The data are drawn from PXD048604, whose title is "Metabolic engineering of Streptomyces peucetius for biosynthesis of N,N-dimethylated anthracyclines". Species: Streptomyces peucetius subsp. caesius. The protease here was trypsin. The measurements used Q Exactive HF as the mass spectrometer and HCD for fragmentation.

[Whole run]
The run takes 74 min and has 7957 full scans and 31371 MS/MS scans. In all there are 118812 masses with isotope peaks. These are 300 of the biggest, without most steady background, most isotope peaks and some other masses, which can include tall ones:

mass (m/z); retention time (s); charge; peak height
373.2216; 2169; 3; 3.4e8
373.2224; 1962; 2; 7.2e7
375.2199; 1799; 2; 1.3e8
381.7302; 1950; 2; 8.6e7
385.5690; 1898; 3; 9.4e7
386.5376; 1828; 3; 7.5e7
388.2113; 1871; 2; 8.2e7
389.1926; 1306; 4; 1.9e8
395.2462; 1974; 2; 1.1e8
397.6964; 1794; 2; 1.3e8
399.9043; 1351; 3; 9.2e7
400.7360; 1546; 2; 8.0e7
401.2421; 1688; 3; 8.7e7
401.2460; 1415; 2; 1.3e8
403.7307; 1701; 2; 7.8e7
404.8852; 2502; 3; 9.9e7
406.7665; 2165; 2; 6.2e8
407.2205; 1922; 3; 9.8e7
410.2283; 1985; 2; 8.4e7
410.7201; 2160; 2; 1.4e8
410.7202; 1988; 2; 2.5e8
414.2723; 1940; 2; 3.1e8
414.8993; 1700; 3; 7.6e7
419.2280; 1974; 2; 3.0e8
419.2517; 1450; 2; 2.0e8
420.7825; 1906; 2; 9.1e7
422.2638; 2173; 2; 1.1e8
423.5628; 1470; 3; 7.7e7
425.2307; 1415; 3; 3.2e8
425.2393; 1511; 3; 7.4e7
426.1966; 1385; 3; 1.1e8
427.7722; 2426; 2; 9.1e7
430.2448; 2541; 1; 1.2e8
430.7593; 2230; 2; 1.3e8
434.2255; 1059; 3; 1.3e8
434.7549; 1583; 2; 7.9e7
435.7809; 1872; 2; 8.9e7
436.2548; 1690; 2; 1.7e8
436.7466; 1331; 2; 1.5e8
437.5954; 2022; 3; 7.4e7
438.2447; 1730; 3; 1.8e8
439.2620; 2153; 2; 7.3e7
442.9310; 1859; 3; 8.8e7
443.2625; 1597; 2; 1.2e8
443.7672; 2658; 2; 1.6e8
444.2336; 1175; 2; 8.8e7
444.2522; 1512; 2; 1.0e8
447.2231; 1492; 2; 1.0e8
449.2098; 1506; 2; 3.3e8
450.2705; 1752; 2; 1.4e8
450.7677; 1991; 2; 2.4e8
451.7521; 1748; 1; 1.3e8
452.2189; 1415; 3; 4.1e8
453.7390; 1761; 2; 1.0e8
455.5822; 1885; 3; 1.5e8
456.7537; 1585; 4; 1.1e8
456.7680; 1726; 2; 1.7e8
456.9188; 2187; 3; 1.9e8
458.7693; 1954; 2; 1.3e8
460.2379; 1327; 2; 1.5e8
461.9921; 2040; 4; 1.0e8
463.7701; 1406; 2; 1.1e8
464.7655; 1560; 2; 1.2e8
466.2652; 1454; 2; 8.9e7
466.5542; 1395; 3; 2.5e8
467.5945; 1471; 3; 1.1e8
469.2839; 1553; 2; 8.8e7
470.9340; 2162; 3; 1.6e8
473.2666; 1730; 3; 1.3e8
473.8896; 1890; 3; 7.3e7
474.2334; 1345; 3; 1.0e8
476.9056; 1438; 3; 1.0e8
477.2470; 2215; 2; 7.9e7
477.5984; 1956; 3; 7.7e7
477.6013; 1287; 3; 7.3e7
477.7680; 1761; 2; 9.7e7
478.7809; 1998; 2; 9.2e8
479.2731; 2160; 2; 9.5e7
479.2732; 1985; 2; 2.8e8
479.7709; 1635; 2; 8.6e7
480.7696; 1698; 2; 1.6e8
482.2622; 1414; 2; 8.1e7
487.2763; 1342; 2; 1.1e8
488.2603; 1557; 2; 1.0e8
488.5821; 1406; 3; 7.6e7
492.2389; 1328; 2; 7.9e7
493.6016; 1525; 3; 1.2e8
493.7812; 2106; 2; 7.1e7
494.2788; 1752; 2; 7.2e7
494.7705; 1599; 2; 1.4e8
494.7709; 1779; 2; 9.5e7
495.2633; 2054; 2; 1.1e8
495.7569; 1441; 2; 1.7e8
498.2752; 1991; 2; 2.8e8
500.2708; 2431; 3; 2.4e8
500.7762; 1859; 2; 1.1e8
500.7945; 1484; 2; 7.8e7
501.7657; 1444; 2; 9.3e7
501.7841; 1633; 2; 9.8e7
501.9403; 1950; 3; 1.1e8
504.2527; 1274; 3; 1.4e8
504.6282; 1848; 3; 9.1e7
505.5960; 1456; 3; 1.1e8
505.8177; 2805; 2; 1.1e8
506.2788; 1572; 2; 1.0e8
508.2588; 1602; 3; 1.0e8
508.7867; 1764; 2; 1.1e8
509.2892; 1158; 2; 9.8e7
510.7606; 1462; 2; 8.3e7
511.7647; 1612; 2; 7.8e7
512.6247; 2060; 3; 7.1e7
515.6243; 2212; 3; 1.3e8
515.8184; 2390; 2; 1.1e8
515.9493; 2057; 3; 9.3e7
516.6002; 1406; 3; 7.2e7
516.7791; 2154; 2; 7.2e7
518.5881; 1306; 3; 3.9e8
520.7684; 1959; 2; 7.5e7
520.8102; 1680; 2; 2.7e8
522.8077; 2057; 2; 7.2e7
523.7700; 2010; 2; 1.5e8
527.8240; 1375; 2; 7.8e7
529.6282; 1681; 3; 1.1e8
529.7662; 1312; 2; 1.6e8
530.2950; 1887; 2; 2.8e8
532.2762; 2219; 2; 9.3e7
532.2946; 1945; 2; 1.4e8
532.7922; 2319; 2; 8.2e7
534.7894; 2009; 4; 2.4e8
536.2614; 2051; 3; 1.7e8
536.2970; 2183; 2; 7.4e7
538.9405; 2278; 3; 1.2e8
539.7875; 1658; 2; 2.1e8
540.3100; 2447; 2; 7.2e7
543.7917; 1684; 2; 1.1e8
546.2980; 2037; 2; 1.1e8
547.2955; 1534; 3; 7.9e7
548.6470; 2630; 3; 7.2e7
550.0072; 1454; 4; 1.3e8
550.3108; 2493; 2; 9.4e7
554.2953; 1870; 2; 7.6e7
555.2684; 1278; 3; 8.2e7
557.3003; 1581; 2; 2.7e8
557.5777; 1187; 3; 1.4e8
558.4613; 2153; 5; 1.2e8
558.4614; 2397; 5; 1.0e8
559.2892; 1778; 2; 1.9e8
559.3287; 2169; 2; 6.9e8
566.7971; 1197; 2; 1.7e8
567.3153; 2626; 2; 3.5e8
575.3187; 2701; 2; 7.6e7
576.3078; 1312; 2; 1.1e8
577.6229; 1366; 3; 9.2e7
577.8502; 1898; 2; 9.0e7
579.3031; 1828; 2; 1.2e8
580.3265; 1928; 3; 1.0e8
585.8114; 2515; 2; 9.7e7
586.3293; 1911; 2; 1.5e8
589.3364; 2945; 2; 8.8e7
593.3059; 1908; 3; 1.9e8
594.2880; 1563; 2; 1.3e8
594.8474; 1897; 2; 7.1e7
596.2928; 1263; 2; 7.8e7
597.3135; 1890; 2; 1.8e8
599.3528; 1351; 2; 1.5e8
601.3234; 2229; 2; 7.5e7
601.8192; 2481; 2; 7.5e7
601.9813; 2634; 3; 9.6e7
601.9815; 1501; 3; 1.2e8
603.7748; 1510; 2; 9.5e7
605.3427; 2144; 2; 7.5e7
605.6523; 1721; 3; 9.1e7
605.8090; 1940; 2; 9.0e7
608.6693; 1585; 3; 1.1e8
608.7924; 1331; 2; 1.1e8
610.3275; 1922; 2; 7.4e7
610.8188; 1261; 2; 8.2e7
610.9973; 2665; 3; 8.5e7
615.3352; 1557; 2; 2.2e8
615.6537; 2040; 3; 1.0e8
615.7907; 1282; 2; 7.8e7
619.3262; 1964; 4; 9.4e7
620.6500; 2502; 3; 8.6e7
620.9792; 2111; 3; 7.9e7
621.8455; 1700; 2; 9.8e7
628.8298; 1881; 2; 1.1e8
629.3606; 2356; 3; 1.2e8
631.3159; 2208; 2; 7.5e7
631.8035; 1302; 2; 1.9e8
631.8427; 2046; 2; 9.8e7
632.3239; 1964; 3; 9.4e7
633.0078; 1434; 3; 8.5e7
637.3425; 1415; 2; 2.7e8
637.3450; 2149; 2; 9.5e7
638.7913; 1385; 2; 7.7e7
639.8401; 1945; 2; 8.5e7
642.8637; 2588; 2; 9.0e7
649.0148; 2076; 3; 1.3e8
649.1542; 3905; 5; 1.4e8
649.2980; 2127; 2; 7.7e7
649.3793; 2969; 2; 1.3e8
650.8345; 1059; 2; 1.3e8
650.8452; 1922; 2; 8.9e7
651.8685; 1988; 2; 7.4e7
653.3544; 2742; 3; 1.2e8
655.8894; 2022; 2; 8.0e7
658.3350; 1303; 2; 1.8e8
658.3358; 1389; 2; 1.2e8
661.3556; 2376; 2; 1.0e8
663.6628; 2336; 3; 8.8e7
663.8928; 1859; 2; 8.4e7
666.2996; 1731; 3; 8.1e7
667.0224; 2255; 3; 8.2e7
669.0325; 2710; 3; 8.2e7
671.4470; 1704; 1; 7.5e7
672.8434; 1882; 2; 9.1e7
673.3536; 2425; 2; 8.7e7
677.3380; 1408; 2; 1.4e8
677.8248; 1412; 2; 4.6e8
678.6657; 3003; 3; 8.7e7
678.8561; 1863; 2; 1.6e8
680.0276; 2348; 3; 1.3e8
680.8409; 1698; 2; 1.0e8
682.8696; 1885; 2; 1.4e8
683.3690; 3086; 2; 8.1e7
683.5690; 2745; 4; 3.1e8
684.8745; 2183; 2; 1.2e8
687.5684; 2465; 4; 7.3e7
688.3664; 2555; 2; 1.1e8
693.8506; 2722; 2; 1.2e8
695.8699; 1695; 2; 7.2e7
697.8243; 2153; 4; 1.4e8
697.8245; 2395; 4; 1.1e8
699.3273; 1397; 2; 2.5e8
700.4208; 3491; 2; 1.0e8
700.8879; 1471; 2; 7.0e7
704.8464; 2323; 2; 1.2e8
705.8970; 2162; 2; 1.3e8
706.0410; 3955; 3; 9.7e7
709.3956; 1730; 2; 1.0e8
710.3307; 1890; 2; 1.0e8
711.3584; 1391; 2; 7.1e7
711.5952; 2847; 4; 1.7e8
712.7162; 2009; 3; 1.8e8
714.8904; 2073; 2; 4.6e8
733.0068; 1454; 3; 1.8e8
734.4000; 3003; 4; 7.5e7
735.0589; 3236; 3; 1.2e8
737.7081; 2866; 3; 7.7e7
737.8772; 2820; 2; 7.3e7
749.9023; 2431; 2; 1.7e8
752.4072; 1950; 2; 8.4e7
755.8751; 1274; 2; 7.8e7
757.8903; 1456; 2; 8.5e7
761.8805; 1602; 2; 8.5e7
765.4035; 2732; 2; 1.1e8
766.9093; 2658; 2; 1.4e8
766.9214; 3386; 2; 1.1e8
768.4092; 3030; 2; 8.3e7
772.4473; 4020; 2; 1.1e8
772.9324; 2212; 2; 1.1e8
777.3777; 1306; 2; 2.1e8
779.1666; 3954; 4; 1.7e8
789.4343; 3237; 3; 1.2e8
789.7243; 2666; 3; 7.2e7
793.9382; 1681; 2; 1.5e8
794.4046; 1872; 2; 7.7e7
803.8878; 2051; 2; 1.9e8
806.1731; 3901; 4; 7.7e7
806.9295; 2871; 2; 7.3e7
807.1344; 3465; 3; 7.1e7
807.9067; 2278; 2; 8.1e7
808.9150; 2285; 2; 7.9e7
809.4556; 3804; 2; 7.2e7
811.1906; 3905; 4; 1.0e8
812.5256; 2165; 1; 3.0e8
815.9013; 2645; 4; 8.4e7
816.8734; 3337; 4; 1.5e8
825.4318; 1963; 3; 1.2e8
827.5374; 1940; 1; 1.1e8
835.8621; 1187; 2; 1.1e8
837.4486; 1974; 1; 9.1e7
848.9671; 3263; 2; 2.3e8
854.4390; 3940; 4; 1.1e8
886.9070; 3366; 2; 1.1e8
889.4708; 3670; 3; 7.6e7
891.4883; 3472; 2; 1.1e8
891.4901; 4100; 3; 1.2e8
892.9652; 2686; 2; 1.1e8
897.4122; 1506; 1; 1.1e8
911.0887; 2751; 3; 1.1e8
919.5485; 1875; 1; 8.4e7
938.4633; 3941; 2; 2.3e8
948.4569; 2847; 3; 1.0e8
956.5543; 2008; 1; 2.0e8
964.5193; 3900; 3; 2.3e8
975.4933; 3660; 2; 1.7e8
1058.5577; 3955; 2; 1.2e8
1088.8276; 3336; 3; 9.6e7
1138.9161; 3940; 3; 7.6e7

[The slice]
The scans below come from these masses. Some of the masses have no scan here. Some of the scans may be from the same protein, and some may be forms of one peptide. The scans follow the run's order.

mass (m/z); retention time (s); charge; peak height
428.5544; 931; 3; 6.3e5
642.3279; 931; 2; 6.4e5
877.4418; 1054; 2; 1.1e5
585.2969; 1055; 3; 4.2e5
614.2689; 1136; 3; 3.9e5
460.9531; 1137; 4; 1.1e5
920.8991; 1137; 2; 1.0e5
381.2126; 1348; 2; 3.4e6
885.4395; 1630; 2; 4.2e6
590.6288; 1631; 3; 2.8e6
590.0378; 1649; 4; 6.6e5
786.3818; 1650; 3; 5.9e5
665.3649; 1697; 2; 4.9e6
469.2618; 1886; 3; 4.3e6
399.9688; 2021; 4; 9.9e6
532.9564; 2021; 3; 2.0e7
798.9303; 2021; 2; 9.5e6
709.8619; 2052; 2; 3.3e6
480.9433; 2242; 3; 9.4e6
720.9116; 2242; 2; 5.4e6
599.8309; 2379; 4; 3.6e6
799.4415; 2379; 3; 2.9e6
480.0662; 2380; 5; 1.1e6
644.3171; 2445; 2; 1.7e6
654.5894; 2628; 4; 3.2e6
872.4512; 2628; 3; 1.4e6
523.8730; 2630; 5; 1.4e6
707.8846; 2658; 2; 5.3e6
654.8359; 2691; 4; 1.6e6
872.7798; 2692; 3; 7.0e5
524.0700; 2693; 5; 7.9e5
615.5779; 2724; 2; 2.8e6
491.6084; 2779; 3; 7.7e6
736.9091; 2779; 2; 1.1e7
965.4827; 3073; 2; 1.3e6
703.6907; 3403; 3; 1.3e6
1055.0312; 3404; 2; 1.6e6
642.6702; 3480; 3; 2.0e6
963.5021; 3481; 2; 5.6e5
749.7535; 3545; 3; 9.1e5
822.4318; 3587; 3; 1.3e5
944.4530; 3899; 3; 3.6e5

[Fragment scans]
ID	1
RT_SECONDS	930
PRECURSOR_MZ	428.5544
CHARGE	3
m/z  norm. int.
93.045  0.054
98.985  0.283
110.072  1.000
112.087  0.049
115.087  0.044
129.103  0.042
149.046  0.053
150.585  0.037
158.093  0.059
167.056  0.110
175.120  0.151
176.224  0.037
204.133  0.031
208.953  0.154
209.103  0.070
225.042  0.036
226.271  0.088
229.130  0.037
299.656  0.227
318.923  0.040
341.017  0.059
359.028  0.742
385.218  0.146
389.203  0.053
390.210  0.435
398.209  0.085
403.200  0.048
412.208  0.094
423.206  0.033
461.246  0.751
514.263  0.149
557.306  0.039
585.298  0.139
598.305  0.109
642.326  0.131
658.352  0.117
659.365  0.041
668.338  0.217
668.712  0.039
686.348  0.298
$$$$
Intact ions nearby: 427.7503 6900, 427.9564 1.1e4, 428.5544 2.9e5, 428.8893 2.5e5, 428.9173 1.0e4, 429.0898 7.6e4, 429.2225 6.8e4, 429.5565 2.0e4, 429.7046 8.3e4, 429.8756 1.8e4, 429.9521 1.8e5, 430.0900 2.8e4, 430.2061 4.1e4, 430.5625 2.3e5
Ion assignments:
110.072  immonium H
112.087  immonium R-NH3
158.093  y1-NH3
175.120  y1
209.103  internal HA
229.130  y2-NH3
299.656  y6++
385.218  b3
390.210  y4
403.200  b7-H2O++
412.208  b7++
461.246  y5
514.263  b4
557.306  a5
585.298  b5
598.305  y6
642.326  parent++
658.352  a6
668.338  b6-H2O
686.348  b6
Matches: {"RIDEATHAGSAR": "firm"}
Protein: Acyl-CoA carboxylase subunit beta (OGH68_23080, A0ABY6IAN4)

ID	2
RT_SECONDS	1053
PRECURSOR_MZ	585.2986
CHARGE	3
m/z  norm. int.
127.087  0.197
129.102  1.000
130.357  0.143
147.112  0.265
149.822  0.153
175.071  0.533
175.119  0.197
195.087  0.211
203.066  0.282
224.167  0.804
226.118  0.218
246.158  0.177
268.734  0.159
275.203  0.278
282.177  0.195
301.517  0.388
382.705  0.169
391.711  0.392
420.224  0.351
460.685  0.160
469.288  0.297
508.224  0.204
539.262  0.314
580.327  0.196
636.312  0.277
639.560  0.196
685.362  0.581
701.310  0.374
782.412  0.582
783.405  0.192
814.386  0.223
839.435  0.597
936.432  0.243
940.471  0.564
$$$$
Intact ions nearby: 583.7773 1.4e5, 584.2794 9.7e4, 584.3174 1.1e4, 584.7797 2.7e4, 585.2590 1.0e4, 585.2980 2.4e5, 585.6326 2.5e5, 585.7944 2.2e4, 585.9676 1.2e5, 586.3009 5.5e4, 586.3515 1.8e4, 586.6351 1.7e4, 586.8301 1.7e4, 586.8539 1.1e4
Ion assignments:
129.102  y1-H2O
147.112  y1
175.071  a2
195.087  internal GH
203.066  b2
275.203  y2
382.705  y7-H2O++
391.711  y7++
420.224  y8++
469.288  y4
580.327  y5-H2O
636.312  internal PSEGHK
685.362  y6
701.310  b7
782.412  y7
814.386  b8
839.435  y8
940.471  y9
Matches: {"DSSDKPALTGPSEGHKK": "firm"}

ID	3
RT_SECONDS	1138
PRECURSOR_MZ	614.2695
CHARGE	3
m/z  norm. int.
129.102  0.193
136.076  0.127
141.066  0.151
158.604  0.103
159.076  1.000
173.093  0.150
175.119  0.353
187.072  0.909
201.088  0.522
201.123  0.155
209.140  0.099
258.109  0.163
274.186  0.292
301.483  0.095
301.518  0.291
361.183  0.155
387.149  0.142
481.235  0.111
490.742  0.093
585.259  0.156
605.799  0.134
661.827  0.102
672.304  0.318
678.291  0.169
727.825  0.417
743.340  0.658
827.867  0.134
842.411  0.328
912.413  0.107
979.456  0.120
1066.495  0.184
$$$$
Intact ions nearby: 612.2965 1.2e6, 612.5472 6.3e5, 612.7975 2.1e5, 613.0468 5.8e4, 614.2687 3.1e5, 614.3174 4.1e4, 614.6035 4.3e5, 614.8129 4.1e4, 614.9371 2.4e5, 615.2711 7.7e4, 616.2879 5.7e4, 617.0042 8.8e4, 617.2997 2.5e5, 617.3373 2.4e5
Ion assignments:
159.076  a2
173.093  internal AE-CO
175.119  y1
187.072  b2
201.088  internal AE
258.109  b3
361.183  y3
387.149  b4
481.235  y9-H2O++
672.304  y6
678.291  y12++
727.825  y13++
743.340  y7
827.867  y15++
842.411  y8
979.456  y9
1066.495  y10
Matches: {"DAAEVEC[Carbamidomethyl]SHVASSHGER": "firm"}

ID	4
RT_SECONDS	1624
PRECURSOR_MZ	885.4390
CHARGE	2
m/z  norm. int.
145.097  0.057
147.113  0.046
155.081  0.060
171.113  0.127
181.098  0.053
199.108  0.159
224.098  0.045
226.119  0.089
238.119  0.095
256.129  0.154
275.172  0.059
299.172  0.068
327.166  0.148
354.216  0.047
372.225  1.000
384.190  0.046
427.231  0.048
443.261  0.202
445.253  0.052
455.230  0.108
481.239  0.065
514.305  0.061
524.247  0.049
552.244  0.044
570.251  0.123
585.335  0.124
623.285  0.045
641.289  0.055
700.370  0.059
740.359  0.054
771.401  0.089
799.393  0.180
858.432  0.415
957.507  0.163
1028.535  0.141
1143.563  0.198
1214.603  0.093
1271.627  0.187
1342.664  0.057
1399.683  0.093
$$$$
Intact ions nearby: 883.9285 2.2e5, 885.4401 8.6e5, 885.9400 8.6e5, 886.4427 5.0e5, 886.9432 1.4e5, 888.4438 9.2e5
Ion assignments:
145.097  a2
147.113  y1
155.081  b2-H2O
171.113  internal AV
181.098  internal PT-H2O
199.108  internal PT
226.119  internal APG
238.119  internal PTG-H2O
256.129  internal PTG
275.172  y3
327.166  internal APTG
354.216  y4-H2O
372.225  y4
384.190  internal PTGAG
443.261  y5
481.239  b6-H2O
514.305  y6
585.335  y7
700.370  y8
771.401  y9
799.393  y19++
858.432  y10
957.507  y11
1028.535  y12
1143.563  y13
1214.603  y14
1271.627  y15
1342.664  y16
1399.683  y17
Matches: {"TAPTGAGADAVSADAAAPGAK": "firm"}

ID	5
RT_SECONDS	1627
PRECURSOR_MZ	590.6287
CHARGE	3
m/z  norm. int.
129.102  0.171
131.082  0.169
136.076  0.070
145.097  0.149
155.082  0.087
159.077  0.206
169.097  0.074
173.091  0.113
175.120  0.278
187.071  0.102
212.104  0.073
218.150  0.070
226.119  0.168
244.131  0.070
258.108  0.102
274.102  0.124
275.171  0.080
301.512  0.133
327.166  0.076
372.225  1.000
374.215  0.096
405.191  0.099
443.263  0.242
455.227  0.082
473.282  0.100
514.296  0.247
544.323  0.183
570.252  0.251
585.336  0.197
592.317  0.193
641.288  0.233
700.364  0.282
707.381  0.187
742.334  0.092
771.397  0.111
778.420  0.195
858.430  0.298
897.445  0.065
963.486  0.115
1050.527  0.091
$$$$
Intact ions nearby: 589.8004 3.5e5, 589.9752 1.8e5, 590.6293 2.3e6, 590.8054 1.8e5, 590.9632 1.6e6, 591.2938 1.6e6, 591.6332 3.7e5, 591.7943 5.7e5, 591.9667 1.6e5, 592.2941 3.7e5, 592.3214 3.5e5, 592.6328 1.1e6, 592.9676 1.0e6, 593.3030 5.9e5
The same neutral mass as scan 4, at another charge and at about the same time. Shared peaks include scan 4's y3, y4, y5, y6, y7, y8, y9 and y10.
Ion assignments:
129.102  y1-H2O
131.082  internal TG-CO
145.097  a2
155.082  b2-H2O
159.077  internal TG
169.097  internal AP
173.091  b2
187.071  internal AD
218.150  y2
226.119  internal APG
258.108  internal ADA
274.102  internal SAD
275.171  y3
327.166  internal APTG
372.225  y4
443.263  y5
455.227  internal PTGAGA
514.296  y6
585.336  y7
700.364  y8
742.334  b9
771.397  y9
858.430  y10
Matches: {"TAPTGAGADAVSADAAAPGAK": "firm"}

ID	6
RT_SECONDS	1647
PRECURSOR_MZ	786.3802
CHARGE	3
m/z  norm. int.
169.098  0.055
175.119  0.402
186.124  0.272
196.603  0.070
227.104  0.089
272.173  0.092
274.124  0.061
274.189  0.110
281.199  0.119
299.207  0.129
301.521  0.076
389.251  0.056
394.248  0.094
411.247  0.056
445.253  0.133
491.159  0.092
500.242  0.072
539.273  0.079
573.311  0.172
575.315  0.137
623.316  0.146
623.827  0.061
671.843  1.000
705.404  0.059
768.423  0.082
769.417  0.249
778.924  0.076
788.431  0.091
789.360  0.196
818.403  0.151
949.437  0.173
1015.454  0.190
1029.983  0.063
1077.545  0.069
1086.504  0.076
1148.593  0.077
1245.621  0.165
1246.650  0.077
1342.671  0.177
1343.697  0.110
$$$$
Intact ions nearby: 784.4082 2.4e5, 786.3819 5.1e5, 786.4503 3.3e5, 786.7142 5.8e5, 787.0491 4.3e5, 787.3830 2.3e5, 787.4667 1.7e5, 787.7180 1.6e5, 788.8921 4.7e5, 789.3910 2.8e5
Ion assignments:
169.098  b2-NH3
175.119  y1
186.124  b2
227.104  internal PE
274.124  internal IC[Carbamidomethyl]
281.199  b3-H2O
299.207  b3
389.251  y3
394.248  internal PPAK
491.159  internal C[Carbamidomethyl]SQD
539.273  y9++
575.315  y5
623.316  y11++
671.843  y12++
789.360  b7
818.403  y7
949.437  y8
1015.454  b9
1077.545  y9
1086.504  y19++
1148.593  y10
1245.621  y11
1342.671  y12
Matches: {"GKIC[Carbamidomethyl]SQDPEPPAKMNEGETIR": "firm"}

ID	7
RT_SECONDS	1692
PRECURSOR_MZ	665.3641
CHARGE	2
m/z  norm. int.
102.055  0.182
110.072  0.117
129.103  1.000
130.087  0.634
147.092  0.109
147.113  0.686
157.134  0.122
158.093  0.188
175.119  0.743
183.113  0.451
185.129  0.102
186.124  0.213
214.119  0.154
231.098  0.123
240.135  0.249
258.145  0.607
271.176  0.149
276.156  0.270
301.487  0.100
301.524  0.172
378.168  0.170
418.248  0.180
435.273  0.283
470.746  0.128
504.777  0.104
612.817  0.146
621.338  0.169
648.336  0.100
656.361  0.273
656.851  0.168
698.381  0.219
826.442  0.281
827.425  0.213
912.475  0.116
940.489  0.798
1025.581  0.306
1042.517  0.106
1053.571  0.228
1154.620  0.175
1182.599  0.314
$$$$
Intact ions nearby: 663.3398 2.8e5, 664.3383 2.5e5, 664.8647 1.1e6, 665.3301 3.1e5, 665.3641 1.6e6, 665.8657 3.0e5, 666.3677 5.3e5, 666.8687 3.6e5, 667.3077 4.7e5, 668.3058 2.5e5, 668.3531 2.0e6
Ion assignments: no assignments
Matches: unknown

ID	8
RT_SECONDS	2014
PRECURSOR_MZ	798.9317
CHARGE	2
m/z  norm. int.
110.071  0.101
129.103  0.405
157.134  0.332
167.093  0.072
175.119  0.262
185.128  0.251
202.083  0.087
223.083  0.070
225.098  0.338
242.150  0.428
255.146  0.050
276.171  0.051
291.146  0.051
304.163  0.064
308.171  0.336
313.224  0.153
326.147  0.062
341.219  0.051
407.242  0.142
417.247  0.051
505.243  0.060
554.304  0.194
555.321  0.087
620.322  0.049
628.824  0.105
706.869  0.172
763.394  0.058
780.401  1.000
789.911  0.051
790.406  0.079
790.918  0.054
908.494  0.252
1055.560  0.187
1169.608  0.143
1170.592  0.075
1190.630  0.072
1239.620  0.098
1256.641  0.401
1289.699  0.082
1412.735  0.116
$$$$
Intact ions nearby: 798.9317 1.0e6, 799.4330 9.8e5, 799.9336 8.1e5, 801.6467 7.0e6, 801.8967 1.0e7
Ion assignments:
110.071  immonium H
157.134  a2
175.119  y1
185.128  b2
202.083  internal SN
242.150  b3
276.171  internal FK
304.163  y2
313.224  a4
341.219  b4
417.247  y3
554.304  y4
628.824  y10++
706.869  y12++
780.401  y6
908.494  y7
1055.560  y8
1169.608  y9
1239.620  y10-NH3
1256.641  y10
1412.735  y12
Matches: {"AIGVSNFKPEHLER": "firm"}

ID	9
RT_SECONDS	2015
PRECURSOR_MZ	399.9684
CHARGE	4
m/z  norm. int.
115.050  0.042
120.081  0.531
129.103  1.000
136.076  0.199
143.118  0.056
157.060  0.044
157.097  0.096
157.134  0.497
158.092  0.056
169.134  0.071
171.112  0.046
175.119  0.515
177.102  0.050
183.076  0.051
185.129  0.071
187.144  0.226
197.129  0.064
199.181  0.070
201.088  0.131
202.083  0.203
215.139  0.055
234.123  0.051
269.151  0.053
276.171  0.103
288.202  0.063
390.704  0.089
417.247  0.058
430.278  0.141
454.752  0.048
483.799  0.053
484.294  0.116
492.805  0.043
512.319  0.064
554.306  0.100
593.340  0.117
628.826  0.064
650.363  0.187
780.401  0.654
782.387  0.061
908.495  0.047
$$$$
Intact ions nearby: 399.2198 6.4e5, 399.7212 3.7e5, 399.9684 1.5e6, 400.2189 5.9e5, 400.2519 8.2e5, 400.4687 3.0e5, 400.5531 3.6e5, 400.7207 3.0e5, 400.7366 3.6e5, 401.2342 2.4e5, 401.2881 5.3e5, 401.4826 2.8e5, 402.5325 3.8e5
The same neutral mass as scan 8, in a different charge state and at about the same time. The peaks in common include scan 8's b2, y1, y3, y4, y6, y7 and y10++.
Ion assignments:
120.081  immonium F
129.103  internal GV-CO
143.118  internal IG-CO
157.097  internal GV
157.134  a2
158.092  y1-NH3
171.112  internal IG
175.119  y1
185.129  b2
202.083  internal SN
276.171  internal FK
390.704  y6++
417.247  y3
454.752  y7++
554.306  y4
628.826  y10++
780.401  y6
908.495  y7
Matches: {"AIGVSNFKPEHLER": "firm"}

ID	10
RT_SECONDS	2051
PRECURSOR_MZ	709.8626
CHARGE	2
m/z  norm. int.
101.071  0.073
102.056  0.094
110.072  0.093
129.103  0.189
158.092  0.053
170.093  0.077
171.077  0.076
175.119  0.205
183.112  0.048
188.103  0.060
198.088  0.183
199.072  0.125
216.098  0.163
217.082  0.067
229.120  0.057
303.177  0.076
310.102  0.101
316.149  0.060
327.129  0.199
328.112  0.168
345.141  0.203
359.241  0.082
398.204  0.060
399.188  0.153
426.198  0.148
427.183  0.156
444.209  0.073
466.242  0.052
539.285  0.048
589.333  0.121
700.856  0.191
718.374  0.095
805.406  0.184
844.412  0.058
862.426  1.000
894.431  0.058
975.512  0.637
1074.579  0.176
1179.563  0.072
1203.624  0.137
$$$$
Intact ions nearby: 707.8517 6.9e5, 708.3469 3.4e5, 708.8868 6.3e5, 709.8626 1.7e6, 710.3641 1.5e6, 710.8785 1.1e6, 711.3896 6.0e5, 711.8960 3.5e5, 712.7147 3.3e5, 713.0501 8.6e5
Ion assignments:
101.071  a1
102.056  immonium E
158.092  y1-NH3
175.119  y1
188.103  a2
198.088  b2-H2O
199.072  b2-NH3
216.098  b2
217.082  internal SE
229.120  internal EV
316.149  internal SEV
327.129  b3-H2O
328.112  b3-NH3
345.141  b3
359.241  y3
426.198  b4-H2O
427.183  b4-NH3
444.209  b4
539.285  b5-H2O
589.333  y5
700.856  parent-H2O++
718.374  y6
805.406  y7
844.412  y8-H2O
862.426  y8
975.512  y9
1074.579  y10
1203.624  y11
Matches: {"QSEVLGSETELAR": "firm"}

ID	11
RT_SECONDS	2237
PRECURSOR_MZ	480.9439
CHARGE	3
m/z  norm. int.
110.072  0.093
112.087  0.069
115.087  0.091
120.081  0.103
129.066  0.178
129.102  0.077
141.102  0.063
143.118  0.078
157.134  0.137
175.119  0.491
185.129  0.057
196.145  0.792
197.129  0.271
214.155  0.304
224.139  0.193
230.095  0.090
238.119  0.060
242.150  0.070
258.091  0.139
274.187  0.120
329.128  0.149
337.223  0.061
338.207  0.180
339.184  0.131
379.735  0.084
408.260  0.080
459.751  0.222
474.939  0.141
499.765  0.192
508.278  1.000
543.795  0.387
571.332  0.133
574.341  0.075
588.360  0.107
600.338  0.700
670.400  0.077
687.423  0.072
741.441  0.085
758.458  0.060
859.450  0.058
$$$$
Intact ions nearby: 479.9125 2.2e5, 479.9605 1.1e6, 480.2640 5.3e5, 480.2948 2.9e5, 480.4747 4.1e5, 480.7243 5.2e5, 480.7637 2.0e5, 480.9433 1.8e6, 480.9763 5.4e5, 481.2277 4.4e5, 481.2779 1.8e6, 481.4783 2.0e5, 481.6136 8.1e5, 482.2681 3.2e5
Ion assignments:
112.087  immonium R-NH3
157.134  internal LA-CO
175.119  y1
185.129  internal LA
214.155  a2
224.139  b2-H2O
230.095  internal PC[Carbamidomethyl]-CO
242.150  b2
258.091  internal PC[Carbamidomethyl]
329.128  internal APC[Carbamidomethyl]
337.223  b3-H2O
338.207  b3-NH3
379.735  y7++
408.260  b4-H2O
459.751  y8++
474.939  parent-H2O+++
499.765  y9-NH3++
508.278  y9++
543.795  y10++
571.332  y5-NH3
588.360  y5
600.338  y11++
670.400  y6-NH3
687.423  y6
741.441  y7-NH3
758.458  y7
Matches: {"QILAPC[Carbamidomethyl]AVGSLRR": "firm"}

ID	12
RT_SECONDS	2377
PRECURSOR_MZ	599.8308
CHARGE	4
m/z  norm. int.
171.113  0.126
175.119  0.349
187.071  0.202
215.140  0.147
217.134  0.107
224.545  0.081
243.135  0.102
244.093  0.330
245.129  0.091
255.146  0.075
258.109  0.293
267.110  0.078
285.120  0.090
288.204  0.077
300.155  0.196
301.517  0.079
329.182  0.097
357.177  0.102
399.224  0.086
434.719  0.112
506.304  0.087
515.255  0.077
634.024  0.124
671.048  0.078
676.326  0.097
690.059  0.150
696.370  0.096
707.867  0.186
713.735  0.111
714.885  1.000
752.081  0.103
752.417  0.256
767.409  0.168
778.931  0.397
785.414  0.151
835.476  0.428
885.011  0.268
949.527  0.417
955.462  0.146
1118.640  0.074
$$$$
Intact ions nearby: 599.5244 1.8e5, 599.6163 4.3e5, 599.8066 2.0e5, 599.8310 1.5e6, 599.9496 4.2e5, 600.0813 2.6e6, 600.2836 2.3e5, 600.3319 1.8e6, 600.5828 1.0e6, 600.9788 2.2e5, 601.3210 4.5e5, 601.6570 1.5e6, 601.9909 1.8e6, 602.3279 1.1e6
Ion assignments:
171.113  internal GI
175.119  y1
187.071  internal AD
215.140  internal IE-CO
243.135  internal IE
244.093  internal DAG
258.109  b3
300.155  internal GIE
357.177  internal DAGI
399.224  internal GIEV
506.304  y4
671.048  y17+++
690.059  y18+++
713.735  y19+++
714.885  y12++
752.081  y20+++
752.417  y20+++ isotope
778.931  y13++
835.476  y14++
885.011  y15++
949.527  y16++
Matches: {"AADAGIEVLKPAKPRDEEFLAR": "firm"}

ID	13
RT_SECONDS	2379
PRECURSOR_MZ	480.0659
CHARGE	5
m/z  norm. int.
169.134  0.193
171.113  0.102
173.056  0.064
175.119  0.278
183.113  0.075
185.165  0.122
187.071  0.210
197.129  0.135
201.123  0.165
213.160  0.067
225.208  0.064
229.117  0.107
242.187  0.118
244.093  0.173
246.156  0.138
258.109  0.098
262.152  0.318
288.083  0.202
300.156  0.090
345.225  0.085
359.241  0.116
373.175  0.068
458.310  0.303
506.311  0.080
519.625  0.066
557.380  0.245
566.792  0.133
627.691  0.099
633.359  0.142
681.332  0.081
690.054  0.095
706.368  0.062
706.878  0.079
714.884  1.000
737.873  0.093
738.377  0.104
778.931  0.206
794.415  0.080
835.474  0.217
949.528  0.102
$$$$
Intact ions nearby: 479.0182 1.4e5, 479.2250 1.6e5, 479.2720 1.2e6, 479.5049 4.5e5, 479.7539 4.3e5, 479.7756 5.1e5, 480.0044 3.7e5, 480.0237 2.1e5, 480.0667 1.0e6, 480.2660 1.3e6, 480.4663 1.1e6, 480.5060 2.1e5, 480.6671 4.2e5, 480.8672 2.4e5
Same neutral mass as scan 12, at another charge and at about the same time. Recurring here: scan 12's b3, y1, y4, y12++, y13++, y14++, y16++ and y18+++.
Ion assignments:
171.113  internal GI
175.119  y1
185.165  internal VL-CO
187.071  internal AD
201.123  internal EV-CO
213.160  internal VL
229.117  internal EV
242.187  internal LK
244.093  internal DAG
246.156  y2
258.109  b3
300.156  internal GIE
359.241  y3
506.311  y4
519.625  y13+++
566.792  y9++
633.359  y16+++
690.054  y18+++
706.368  y12-NH3++
714.884  y12++
778.931  y13++
835.474  y14++
949.528  y16++
Matches: {"AADAGIEVLKPAKPRDEEFLAR": "firm"}
Probable second peptide in the scan: GDDLVLVAR, 2+, precursor 479.27. Ions: b2 173.056, b3 288.083, y3 345.225, y4 458.310, y5 557.380

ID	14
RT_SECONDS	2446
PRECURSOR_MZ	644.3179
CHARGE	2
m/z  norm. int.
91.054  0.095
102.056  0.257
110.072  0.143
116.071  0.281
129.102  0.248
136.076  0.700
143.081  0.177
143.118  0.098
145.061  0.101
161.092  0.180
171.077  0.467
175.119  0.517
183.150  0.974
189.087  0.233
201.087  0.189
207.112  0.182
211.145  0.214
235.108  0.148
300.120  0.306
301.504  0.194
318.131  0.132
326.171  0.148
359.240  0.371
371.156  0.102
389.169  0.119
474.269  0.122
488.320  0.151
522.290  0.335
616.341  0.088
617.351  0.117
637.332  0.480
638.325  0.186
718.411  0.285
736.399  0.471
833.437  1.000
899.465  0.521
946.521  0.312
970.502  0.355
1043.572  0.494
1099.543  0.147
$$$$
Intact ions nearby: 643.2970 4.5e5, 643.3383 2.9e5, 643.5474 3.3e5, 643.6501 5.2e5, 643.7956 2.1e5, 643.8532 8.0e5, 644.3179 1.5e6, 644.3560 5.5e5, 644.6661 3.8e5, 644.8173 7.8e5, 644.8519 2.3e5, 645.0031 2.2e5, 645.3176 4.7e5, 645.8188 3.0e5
Ion assignments:
102.056  immonium E
136.076  immonium Y
161.092  a2
171.077  b2-H2O
175.119  y1
189.087  b2
201.087  internal EA
207.112  internal AY-CO
235.108  internal AY
300.120  b3-H2O
318.131  b3
359.240  y3
371.156  b4-H2O
389.169  b4
474.269  y4
637.332  y5
736.399  y6
899.465  y7
970.502  y8
1099.543  y9
Matches: {"STEAYVYDAIR": "firm"}
Protein: Acetyl-CoA C-acetyltransferase (OGH68_32580, A0ABY6IFC6)
Probable second peptide in the scan: SGVPIDTETIVR, 2+, precursor 643.85. Ions: b2 145.061, y4 488.320, y6 718.411, y7 833.437, y8 946.521, y9 1043.572

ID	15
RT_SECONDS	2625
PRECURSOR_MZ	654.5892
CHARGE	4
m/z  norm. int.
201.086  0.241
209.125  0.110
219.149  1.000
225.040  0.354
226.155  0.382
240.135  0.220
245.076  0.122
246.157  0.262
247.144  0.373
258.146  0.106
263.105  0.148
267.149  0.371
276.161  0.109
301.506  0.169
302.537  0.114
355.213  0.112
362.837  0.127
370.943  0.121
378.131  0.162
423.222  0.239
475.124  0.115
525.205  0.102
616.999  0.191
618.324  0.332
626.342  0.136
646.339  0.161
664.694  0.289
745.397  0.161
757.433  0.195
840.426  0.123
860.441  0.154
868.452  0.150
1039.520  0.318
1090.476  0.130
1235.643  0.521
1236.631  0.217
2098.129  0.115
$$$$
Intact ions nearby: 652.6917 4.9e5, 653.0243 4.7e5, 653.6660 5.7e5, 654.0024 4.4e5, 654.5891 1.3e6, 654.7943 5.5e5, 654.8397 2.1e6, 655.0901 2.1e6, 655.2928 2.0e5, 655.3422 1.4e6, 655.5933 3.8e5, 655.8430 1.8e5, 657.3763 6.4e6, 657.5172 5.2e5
Ion assignments:
219.149  a2
226.155  internal PK
247.144  b2
258.146  y2-H2O
276.161  y4++
378.131  internal FDD
423.222  y3
618.324  y11++
664.694  y18+++
868.452  y7
1039.520  y9
1235.643  y11
Matches: {"VFFDDPKAFGQKPVGNGPYKFEK": "good"}

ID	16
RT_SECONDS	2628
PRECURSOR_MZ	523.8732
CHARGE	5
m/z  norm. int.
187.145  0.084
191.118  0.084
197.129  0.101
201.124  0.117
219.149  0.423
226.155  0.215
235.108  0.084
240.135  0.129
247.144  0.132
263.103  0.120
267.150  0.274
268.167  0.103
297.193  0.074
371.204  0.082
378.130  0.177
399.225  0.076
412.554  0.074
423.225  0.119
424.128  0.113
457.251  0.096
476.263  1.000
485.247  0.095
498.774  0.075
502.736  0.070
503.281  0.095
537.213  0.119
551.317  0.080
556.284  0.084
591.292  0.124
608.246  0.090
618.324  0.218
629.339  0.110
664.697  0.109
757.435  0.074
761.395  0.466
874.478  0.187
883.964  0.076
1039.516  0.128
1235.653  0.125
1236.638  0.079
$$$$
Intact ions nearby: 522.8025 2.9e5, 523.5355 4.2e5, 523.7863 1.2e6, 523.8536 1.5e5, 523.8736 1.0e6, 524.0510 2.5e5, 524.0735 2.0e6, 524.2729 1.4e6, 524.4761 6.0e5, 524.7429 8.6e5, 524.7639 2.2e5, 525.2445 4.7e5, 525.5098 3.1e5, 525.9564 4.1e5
Same neutral mass as scan 15, in a different charge state and at about the same time. Recurring here: that scan's b2, y3, y9, y11, y11++ and y18+++.
Ion assignments:
219.149  a2
247.144  b2
297.193  internal PKA
378.130  internal FDD
412.554  y11+++
423.225  y3
551.317  y4
618.324  y11++
629.339  internal PKAFGQ
664.697  y18+++
883.964  y16++
1039.516  y9
1235.653  y11
Matches: {"VFFDDPKAFGQKPVGNGPYKFEK": "good"}

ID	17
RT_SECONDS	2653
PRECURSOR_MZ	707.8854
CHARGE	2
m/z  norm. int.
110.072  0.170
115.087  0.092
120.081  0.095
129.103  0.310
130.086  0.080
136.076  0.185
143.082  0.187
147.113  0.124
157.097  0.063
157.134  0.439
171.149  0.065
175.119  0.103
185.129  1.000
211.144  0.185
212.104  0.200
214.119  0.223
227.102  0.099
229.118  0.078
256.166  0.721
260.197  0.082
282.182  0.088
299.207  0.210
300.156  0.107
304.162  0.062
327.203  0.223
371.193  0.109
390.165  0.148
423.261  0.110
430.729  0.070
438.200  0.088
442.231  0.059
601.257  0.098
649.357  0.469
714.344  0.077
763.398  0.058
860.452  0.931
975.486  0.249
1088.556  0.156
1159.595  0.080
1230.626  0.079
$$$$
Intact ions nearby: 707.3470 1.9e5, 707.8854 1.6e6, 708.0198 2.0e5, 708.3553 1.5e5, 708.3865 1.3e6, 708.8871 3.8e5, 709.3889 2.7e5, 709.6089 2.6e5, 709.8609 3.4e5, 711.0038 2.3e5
Ion assignments:
115.087  internal AA-CO
129.103  y1-H2O
130.086  y1-NH3
136.076  immonium Y
143.082  internal AA
147.113  y1
157.134  a2
185.129  b2
212.104  internal PN
214.119  internal AAA
227.102  internal PE
229.118  internal LD
256.166  b3
260.197  y2
299.207  a4
300.156  internal ALD
327.203  b4
371.193  internal AALD
390.165  internal PEY
423.261  y3
430.729  y7++
438.200  internal PNPE
649.357  y5
714.344  internal PNPEYL
763.398  y6
860.452  y7
975.486  y8
1088.556  y9
1159.595  y10
1230.626  y11
Matches: {"LAAALDPNPEYLK": "firm"}

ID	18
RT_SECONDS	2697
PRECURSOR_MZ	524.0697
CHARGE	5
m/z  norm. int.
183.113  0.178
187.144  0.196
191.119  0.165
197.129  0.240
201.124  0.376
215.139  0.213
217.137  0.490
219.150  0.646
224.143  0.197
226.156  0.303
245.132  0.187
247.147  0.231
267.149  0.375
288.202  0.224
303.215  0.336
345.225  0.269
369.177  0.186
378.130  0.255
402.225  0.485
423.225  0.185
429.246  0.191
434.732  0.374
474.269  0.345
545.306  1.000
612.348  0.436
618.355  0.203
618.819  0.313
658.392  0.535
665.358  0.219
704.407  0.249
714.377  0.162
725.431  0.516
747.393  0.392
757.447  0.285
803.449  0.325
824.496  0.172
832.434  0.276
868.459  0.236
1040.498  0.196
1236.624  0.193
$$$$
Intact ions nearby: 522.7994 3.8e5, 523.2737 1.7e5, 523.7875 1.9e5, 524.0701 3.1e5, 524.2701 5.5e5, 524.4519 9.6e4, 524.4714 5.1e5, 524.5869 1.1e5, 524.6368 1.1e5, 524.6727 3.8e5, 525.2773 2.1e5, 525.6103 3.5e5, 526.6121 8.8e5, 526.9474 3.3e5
Compared with scan 16, the neutral mass is about 0.98 Da heavier. Shared peaks include scan 16's b2 and y3. Shifted by that mass, divided by the ion's charge: that scan's y9 to 1040.498, y11 to 1236.624, y11++ to 618.819.
Ion assignments:
219.150  a2
247.147  b2
369.177  internal PVGN[Deamidated]
378.130  internal FDD
423.225  y3
434.732  y7++
618.819  y11++
714.377  y5
868.459  y7
1040.498  y9
1236.624  y11
Matches: {"VFFDDPKAFGQKPVGN[Deamidated]GPYKFEK": "good"}

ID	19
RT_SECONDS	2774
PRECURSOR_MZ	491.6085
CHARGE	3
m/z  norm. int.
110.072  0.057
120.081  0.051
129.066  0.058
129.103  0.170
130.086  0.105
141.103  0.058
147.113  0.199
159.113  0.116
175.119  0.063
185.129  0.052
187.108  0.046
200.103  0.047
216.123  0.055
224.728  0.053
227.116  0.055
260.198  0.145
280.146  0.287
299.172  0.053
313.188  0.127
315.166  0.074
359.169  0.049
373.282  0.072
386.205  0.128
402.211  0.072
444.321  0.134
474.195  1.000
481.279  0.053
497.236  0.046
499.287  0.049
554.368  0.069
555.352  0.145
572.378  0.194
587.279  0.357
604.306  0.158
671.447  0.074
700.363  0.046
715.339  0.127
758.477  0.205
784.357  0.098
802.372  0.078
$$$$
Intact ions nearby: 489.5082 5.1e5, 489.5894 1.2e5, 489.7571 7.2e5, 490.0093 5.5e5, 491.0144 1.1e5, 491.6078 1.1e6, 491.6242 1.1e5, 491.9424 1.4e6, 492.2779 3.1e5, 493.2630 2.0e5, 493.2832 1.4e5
Ion assignments:
129.103  y1-H2O
130.086  y1-NH3
147.113  y1
159.113  internal SV-CO
185.129  internal AL
187.108  internal SV
200.103  internal QA
227.116  b2-NH3
260.198  y2
299.172  internal VQA
313.188  internal QAL
315.166  internal QSV
359.169  b3
373.282  y3
386.205  internal SVQA
444.321  y4
474.195  b4
555.352  y5-NH3
572.378  y5
587.279  b5
671.447  y6
715.339  b6
758.477  y7
784.357  b7-H2O
802.372  b7
Matches: {"SRDDLQSVQALLK": "firm"}

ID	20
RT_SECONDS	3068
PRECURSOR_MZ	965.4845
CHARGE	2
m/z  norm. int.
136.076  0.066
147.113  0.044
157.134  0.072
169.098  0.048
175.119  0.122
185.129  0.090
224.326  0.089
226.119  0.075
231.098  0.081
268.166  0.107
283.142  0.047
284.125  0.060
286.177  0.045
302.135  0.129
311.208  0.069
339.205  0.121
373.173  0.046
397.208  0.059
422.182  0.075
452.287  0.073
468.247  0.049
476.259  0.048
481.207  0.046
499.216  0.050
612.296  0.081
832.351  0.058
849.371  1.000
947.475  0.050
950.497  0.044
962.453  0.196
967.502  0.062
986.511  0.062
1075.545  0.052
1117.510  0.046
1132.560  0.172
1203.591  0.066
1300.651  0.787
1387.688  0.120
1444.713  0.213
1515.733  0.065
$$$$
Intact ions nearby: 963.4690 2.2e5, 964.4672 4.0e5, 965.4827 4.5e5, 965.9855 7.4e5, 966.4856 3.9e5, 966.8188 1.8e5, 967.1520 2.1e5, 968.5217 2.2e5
Ion assignments:
157.134  a2
169.098  internal PA
175.119  y1
185.129  b2
226.119  internal PAG
231.098  internal TE
268.166  b3-H2O
284.125  internal TEA-H2O
286.177  b3
302.135  internal TEA
339.205  internal PAGL
397.208  b4-H2O
422.182  y3
452.287  internal PAGLI
468.247  b5-H2O
612.296  b7-H2O
832.351  y7-NH3
849.371  y7
950.497  b11-H2O
962.453  y8
1075.545  y9
1132.560  y10
1203.591  y11
1300.651  y12
1387.688  y13
1444.713  y14
1515.733  y15
Matches: {"ALTEAGSPAGLIPC[Carbamidomethyl]GLSC[Carbamidomethyl]R": "firm"}

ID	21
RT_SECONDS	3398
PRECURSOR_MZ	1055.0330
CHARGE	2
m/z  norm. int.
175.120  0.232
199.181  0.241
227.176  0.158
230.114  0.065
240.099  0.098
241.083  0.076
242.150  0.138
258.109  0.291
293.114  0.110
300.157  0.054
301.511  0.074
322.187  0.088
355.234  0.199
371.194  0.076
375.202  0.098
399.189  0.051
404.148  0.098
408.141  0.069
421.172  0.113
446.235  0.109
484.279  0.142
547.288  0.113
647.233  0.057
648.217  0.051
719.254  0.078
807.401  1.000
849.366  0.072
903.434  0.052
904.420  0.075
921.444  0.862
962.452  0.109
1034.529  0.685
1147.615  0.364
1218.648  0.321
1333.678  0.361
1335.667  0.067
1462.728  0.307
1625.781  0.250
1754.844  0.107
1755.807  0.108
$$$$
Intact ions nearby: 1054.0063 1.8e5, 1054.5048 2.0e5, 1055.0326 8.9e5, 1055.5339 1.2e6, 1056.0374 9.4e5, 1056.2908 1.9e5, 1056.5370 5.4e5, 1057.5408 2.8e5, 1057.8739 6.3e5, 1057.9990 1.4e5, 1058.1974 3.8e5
Ion assignments:
175.120  y1
199.181  a2
227.176  b2
230.114  internal QE-CO
240.099  internal QE-H2O
242.150  internal IQ
258.109  internal QE
293.114  internal EY
300.157  internal DAL
355.234  b3
371.194  internal IQE
375.202  y3
408.141  internal YED
421.172  internal QEY
446.235  y4
484.279  b4
547.288  y5
807.401  y7
903.434  y8-H2O
904.420  y8-NH3
921.444  y8
962.452  b8
1034.529  y9
1147.615  y10
1218.648  y11
1333.678  y12
1462.728  y13
1625.781  y14
1754.844  y15
Matches: {"LIQEYEDALLNPYTAAER": "firm"}
Protein: Acyl-CoA carboxylase subunit beta (OGH68_23080, A0ABY6IAN4)

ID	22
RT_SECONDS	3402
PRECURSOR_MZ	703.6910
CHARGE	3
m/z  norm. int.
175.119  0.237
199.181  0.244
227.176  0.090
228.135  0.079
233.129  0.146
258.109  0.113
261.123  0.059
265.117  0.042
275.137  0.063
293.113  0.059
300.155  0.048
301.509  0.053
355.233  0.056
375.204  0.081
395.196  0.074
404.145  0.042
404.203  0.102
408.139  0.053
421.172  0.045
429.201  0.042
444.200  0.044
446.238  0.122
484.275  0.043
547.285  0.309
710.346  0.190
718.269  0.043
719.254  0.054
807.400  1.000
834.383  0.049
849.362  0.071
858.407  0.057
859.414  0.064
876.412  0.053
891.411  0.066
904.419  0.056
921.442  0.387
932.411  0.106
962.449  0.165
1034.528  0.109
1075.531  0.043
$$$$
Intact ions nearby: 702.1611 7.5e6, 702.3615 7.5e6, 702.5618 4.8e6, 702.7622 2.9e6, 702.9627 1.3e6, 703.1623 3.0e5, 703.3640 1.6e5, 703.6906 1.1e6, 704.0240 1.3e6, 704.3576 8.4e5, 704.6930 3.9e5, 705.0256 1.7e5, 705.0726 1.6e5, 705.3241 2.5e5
Same neutral mass as scan 21, in a different charge state and at about the same time. Recurring here: that scan's b8, y1, y3, y4, y5, y7, y8 and y9.
Ion assignments:
175.119  y1
199.181  a2
227.176  b2
228.135  internal LN
233.129  internal PY-CO
258.109  internal QE
261.123  internal PY
265.117  internal YT
293.113  internal EY
300.155  internal DAL
355.233  b3
375.204  y3
395.196  y7-H2O++
404.203  y7++
408.139  internal YED
421.172  internal QEY
429.201  internal EDAL
446.238  y4
484.275  b4
547.285  y5
710.346  y6
807.400  y7
891.411  b7
904.419  y8-NH3
921.442  y8
962.449  b8
1034.528  y9
1075.531  b9
Matches: {"LIQEYEDALLNPYTAAER": "firm"}
Protein: Acyl-CoA carboxylase subunit beta (OGH68_23080, A0ABY6IAN4)

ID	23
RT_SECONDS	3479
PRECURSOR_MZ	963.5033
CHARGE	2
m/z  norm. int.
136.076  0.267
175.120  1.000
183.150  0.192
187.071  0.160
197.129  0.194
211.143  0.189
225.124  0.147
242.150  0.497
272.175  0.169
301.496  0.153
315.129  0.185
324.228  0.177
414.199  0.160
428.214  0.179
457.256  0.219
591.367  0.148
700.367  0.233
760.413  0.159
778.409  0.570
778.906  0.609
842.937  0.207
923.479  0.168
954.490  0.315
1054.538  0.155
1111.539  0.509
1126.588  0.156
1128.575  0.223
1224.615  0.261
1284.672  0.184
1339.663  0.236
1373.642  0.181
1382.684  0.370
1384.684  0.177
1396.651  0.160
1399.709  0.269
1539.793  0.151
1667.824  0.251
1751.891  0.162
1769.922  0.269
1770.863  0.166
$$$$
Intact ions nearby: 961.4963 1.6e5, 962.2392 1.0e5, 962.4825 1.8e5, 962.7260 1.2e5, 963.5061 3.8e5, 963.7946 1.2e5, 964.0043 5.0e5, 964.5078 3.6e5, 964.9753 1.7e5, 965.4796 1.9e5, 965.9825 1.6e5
Ion assignments:
136.076  immonium Y
175.120  y1
187.071  internal EG
225.124  b2-NH3
242.150  b2
315.129  internal QEG
414.199  internal QEGV
428.214  b4
591.367  y4
700.367  y12++
760.413  y6-NH3
778.409  y14++
778.906  y14++ isotope
842.937  y15++
923.479  y7-NH3
954.490  parent-H2O++
1111.539  y9-NH3
1128.575  y9
1224.615  y10-NH3
1382.684  y12-NH3
1399.709  y12
1667.824  y15-NH3
1751.891  b16
Matches: {"IQEGVSALGMYGEIFRR": "good"}
Protein: Acyl-CoA carboxylase subunit beta (OGH68_23080, A0ABY6IAN4)

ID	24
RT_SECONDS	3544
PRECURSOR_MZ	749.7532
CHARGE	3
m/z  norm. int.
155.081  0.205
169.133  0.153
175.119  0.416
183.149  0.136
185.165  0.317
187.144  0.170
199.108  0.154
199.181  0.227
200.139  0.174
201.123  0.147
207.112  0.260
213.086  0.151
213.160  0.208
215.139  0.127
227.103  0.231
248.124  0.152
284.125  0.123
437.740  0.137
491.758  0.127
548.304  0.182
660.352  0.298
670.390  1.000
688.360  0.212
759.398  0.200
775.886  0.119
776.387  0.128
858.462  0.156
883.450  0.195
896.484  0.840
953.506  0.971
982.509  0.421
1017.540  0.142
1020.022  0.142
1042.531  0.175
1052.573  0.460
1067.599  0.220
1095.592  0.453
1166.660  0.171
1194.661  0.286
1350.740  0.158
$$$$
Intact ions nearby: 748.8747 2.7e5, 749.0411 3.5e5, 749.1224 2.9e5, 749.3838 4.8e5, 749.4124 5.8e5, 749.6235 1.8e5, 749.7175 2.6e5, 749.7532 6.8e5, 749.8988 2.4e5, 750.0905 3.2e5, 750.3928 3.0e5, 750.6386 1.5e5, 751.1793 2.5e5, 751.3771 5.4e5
Ion assignments:
155.081  internal GP
175.119  y1
185.165  a2
199.108  internal PE-CO
201.123  internal LS
213.160  b2
227.103  internal PE
284.125  internal GPE
491.758  b9++
548.304  b10++
670.390  y6
896.484  y8
953.506  y9
982.509  b9
1017.540  y19++
1052.573  y10
1067.599  a10
1095.592  b10
1166.660  a11
1194.661  b11
1350.740  b13
Matches: {"VLSGDRAPWLVVGPEPLVGER selected as M+1": "good"}

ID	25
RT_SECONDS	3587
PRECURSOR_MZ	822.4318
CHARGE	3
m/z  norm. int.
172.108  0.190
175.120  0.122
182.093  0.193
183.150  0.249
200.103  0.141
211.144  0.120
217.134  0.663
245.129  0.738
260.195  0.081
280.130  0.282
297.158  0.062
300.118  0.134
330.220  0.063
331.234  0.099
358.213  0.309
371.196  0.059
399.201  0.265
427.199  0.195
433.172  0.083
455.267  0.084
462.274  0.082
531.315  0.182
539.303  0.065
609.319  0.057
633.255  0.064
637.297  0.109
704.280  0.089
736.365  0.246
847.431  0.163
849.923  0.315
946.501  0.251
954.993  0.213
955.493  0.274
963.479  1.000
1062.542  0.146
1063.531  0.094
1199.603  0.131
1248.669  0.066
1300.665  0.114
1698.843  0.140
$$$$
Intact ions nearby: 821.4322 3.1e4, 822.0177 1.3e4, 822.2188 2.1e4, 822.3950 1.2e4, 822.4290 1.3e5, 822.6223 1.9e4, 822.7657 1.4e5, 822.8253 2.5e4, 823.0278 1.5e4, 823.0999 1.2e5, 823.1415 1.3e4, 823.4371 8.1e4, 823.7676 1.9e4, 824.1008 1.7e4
Ion assignments:
172.108  a2
182.093  b2-H2O
183.150  internal LP-CO
200.103  b2
211.144  internal LP
217.134  internal PF-CO
245.129  internal PF
260.195  y2
280.130  b3-NH3
297.158  b3
300.118  internal PSD
331.234  y3
358.213  internal PFL
427.199  b4-NH3
433.172  internal PYGD
455.267  internal PFLP
531.315  y5
539.303  b5-H2O
633.255  internal PYGDAE
637.297  internal PSDVTH
849.923  y16++
954.993  y18++
955.493  y18++ isotope
963.479  y9
1062.542  y10
1199.603  y11
1248.669  b12-H2O
1300.665  y12
1698.843  y16
Matches: {"QAPFLPLPSDVTHVPYGDAEALK": "firm"}

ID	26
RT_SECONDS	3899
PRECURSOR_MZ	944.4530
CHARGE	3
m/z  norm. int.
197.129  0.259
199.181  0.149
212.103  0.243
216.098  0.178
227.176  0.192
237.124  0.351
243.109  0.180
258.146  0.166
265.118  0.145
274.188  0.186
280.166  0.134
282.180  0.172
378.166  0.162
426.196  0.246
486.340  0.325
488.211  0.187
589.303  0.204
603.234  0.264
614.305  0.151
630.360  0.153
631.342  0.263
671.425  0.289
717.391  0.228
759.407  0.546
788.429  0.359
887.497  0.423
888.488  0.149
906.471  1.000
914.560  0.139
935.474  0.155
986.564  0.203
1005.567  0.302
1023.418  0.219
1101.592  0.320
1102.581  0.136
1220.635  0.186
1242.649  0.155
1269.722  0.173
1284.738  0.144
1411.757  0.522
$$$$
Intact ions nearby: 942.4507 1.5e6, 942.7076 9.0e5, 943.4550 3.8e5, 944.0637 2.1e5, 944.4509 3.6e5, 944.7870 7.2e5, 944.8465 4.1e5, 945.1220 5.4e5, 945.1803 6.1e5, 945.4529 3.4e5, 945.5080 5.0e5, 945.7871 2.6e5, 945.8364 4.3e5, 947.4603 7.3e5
Ion assignments:
237.124  a2
243.109  internal GAN
258.146  y2-H2O
265.118  b2
589.303  internal PVTGYA
614.305  y5-NH3
631.342  y5
759.407  y7
906.471  y8
1023.418  b9
1220.635  y11
Matches: {"TYTDGPMWAPVTGYASQVFGANQIEK": "tentative"}

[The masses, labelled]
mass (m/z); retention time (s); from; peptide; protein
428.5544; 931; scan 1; RIDEATHAGSAR; Acyl-CoA carboxylase subunit beta (A0ABY6IAN4)
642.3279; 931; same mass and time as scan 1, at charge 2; RIDEATHAGSAR; Acyl-CoA carboxylase subunit beta (A0ABY6IAN4)
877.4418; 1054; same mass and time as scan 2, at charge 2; DSSDKPALTGPSEGHKK; -
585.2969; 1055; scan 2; DSSDKPALTGPSEGHKK; -
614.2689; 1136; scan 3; DAAEVEC[Carbamidomethyl]SHVASSHGER; -
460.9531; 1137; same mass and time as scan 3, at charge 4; DAAEVEC[Carbamidomethyl]SHVASSHGER; -
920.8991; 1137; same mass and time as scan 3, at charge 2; DAAEVEC[Carbamidomethyl]SHVASSHGER; -
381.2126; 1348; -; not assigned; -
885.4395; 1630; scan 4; TAPTGAGADAVSADAAAPGAK; -
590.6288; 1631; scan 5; TAPTGAGADAVSADAAAPGAK; -
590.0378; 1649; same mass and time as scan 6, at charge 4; GKIC[Carbamidomethyl]SQDPEPPAKMNEGETIR; -
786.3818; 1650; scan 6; GKIC[Carbamidomethyl]SQDPEPPAKMNEGETIR; -
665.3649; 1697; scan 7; not assigned; -
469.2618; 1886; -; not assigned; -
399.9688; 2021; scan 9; AIGVSNFKPEHLER; -
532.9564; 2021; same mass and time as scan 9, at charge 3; AIGVSNFKPEHLER; -
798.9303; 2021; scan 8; AIGVSNFKPEHLER; -
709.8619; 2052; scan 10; QSEVLGSETELAR; -
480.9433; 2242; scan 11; QILAPC[Carbamidomethyl]AVGSLRR; -
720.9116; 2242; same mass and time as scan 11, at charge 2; QILAPC[Carbamidomethyl]AVGSLRR; -
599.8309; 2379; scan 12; AADAGIEVLKPAKPRDEEFLAR; -
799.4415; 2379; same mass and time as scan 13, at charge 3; AADAGIEVLKPAKPRDEEFLAR; -
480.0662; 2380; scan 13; AADAGIEVLKPAKPRDEEFLAR; -
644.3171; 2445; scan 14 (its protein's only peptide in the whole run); STEAYVYDAIR; Acetyl-CoA C-acetyltransferase (A0ABY6IFC6) (rests on one peptide)
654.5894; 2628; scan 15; VFFDDPKAFGQKPVGNGPYKFEK; -
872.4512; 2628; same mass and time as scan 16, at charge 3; VFFDDPKAFGQKPVGNGPYKFEK; -
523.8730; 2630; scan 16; VFFDDPKAFGQKPVGNGPYKFEK; -
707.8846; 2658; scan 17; LAAALDPNPEYLK; -
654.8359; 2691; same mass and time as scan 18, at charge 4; VFFDDPKAFGQKPVGN[Deamidated]GPYKFEK; -
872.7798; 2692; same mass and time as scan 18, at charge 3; VFFDDPKAFGQKPVGN[Deamidated]GPYKFEK; -
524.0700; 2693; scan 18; VFFDDPKAFGQKPVGN[Deamidated]GPYKFEK; -
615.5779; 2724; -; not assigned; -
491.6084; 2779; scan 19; SRDDLQSVQALLK; -
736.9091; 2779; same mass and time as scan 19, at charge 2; SRDDLQSVQALLK; -
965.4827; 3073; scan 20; ALTEAGSPAGLIPC[Carbamidomethyl]GLSC[Carbamidomethyl]R; -
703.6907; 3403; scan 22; LIQEYEDALLNPYTAAER; Acyl-CoA carboxylase subunit beta (A0ABY6IAN4)
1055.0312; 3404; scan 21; LIQEYEDALLNPYTAAER; Acyl-CoA carboxylase subunit beta (A0ABY6IAN4)
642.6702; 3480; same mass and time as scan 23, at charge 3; IQEGVSALGMYGEIFRR; Acyl-CoA carboxylase subunit beta (A0ABY6IAN4)
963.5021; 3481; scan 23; IQEGVSALGMYGEIFRR; Acyl-CoA carboxylase subunit beta (A0ABY6IAN4)
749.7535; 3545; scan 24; VLSGDRAPWLVVGPEPLVGER selected as M+1; -
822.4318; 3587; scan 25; QAPFLPLPSDVTHVPYGDAEALK; -
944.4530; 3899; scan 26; TYTDGPMWAPVTGYASQVFGANQIEK (uncertain); -

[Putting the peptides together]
- Scans 1, 21, 22 and 23: 3 peptides of Acyl-CoA carboxylase subunit beta (OGH68_23080, A0ABY6IAN4). These scans cover residues 27-38, 149-165 and 477-494 of its 534 residues.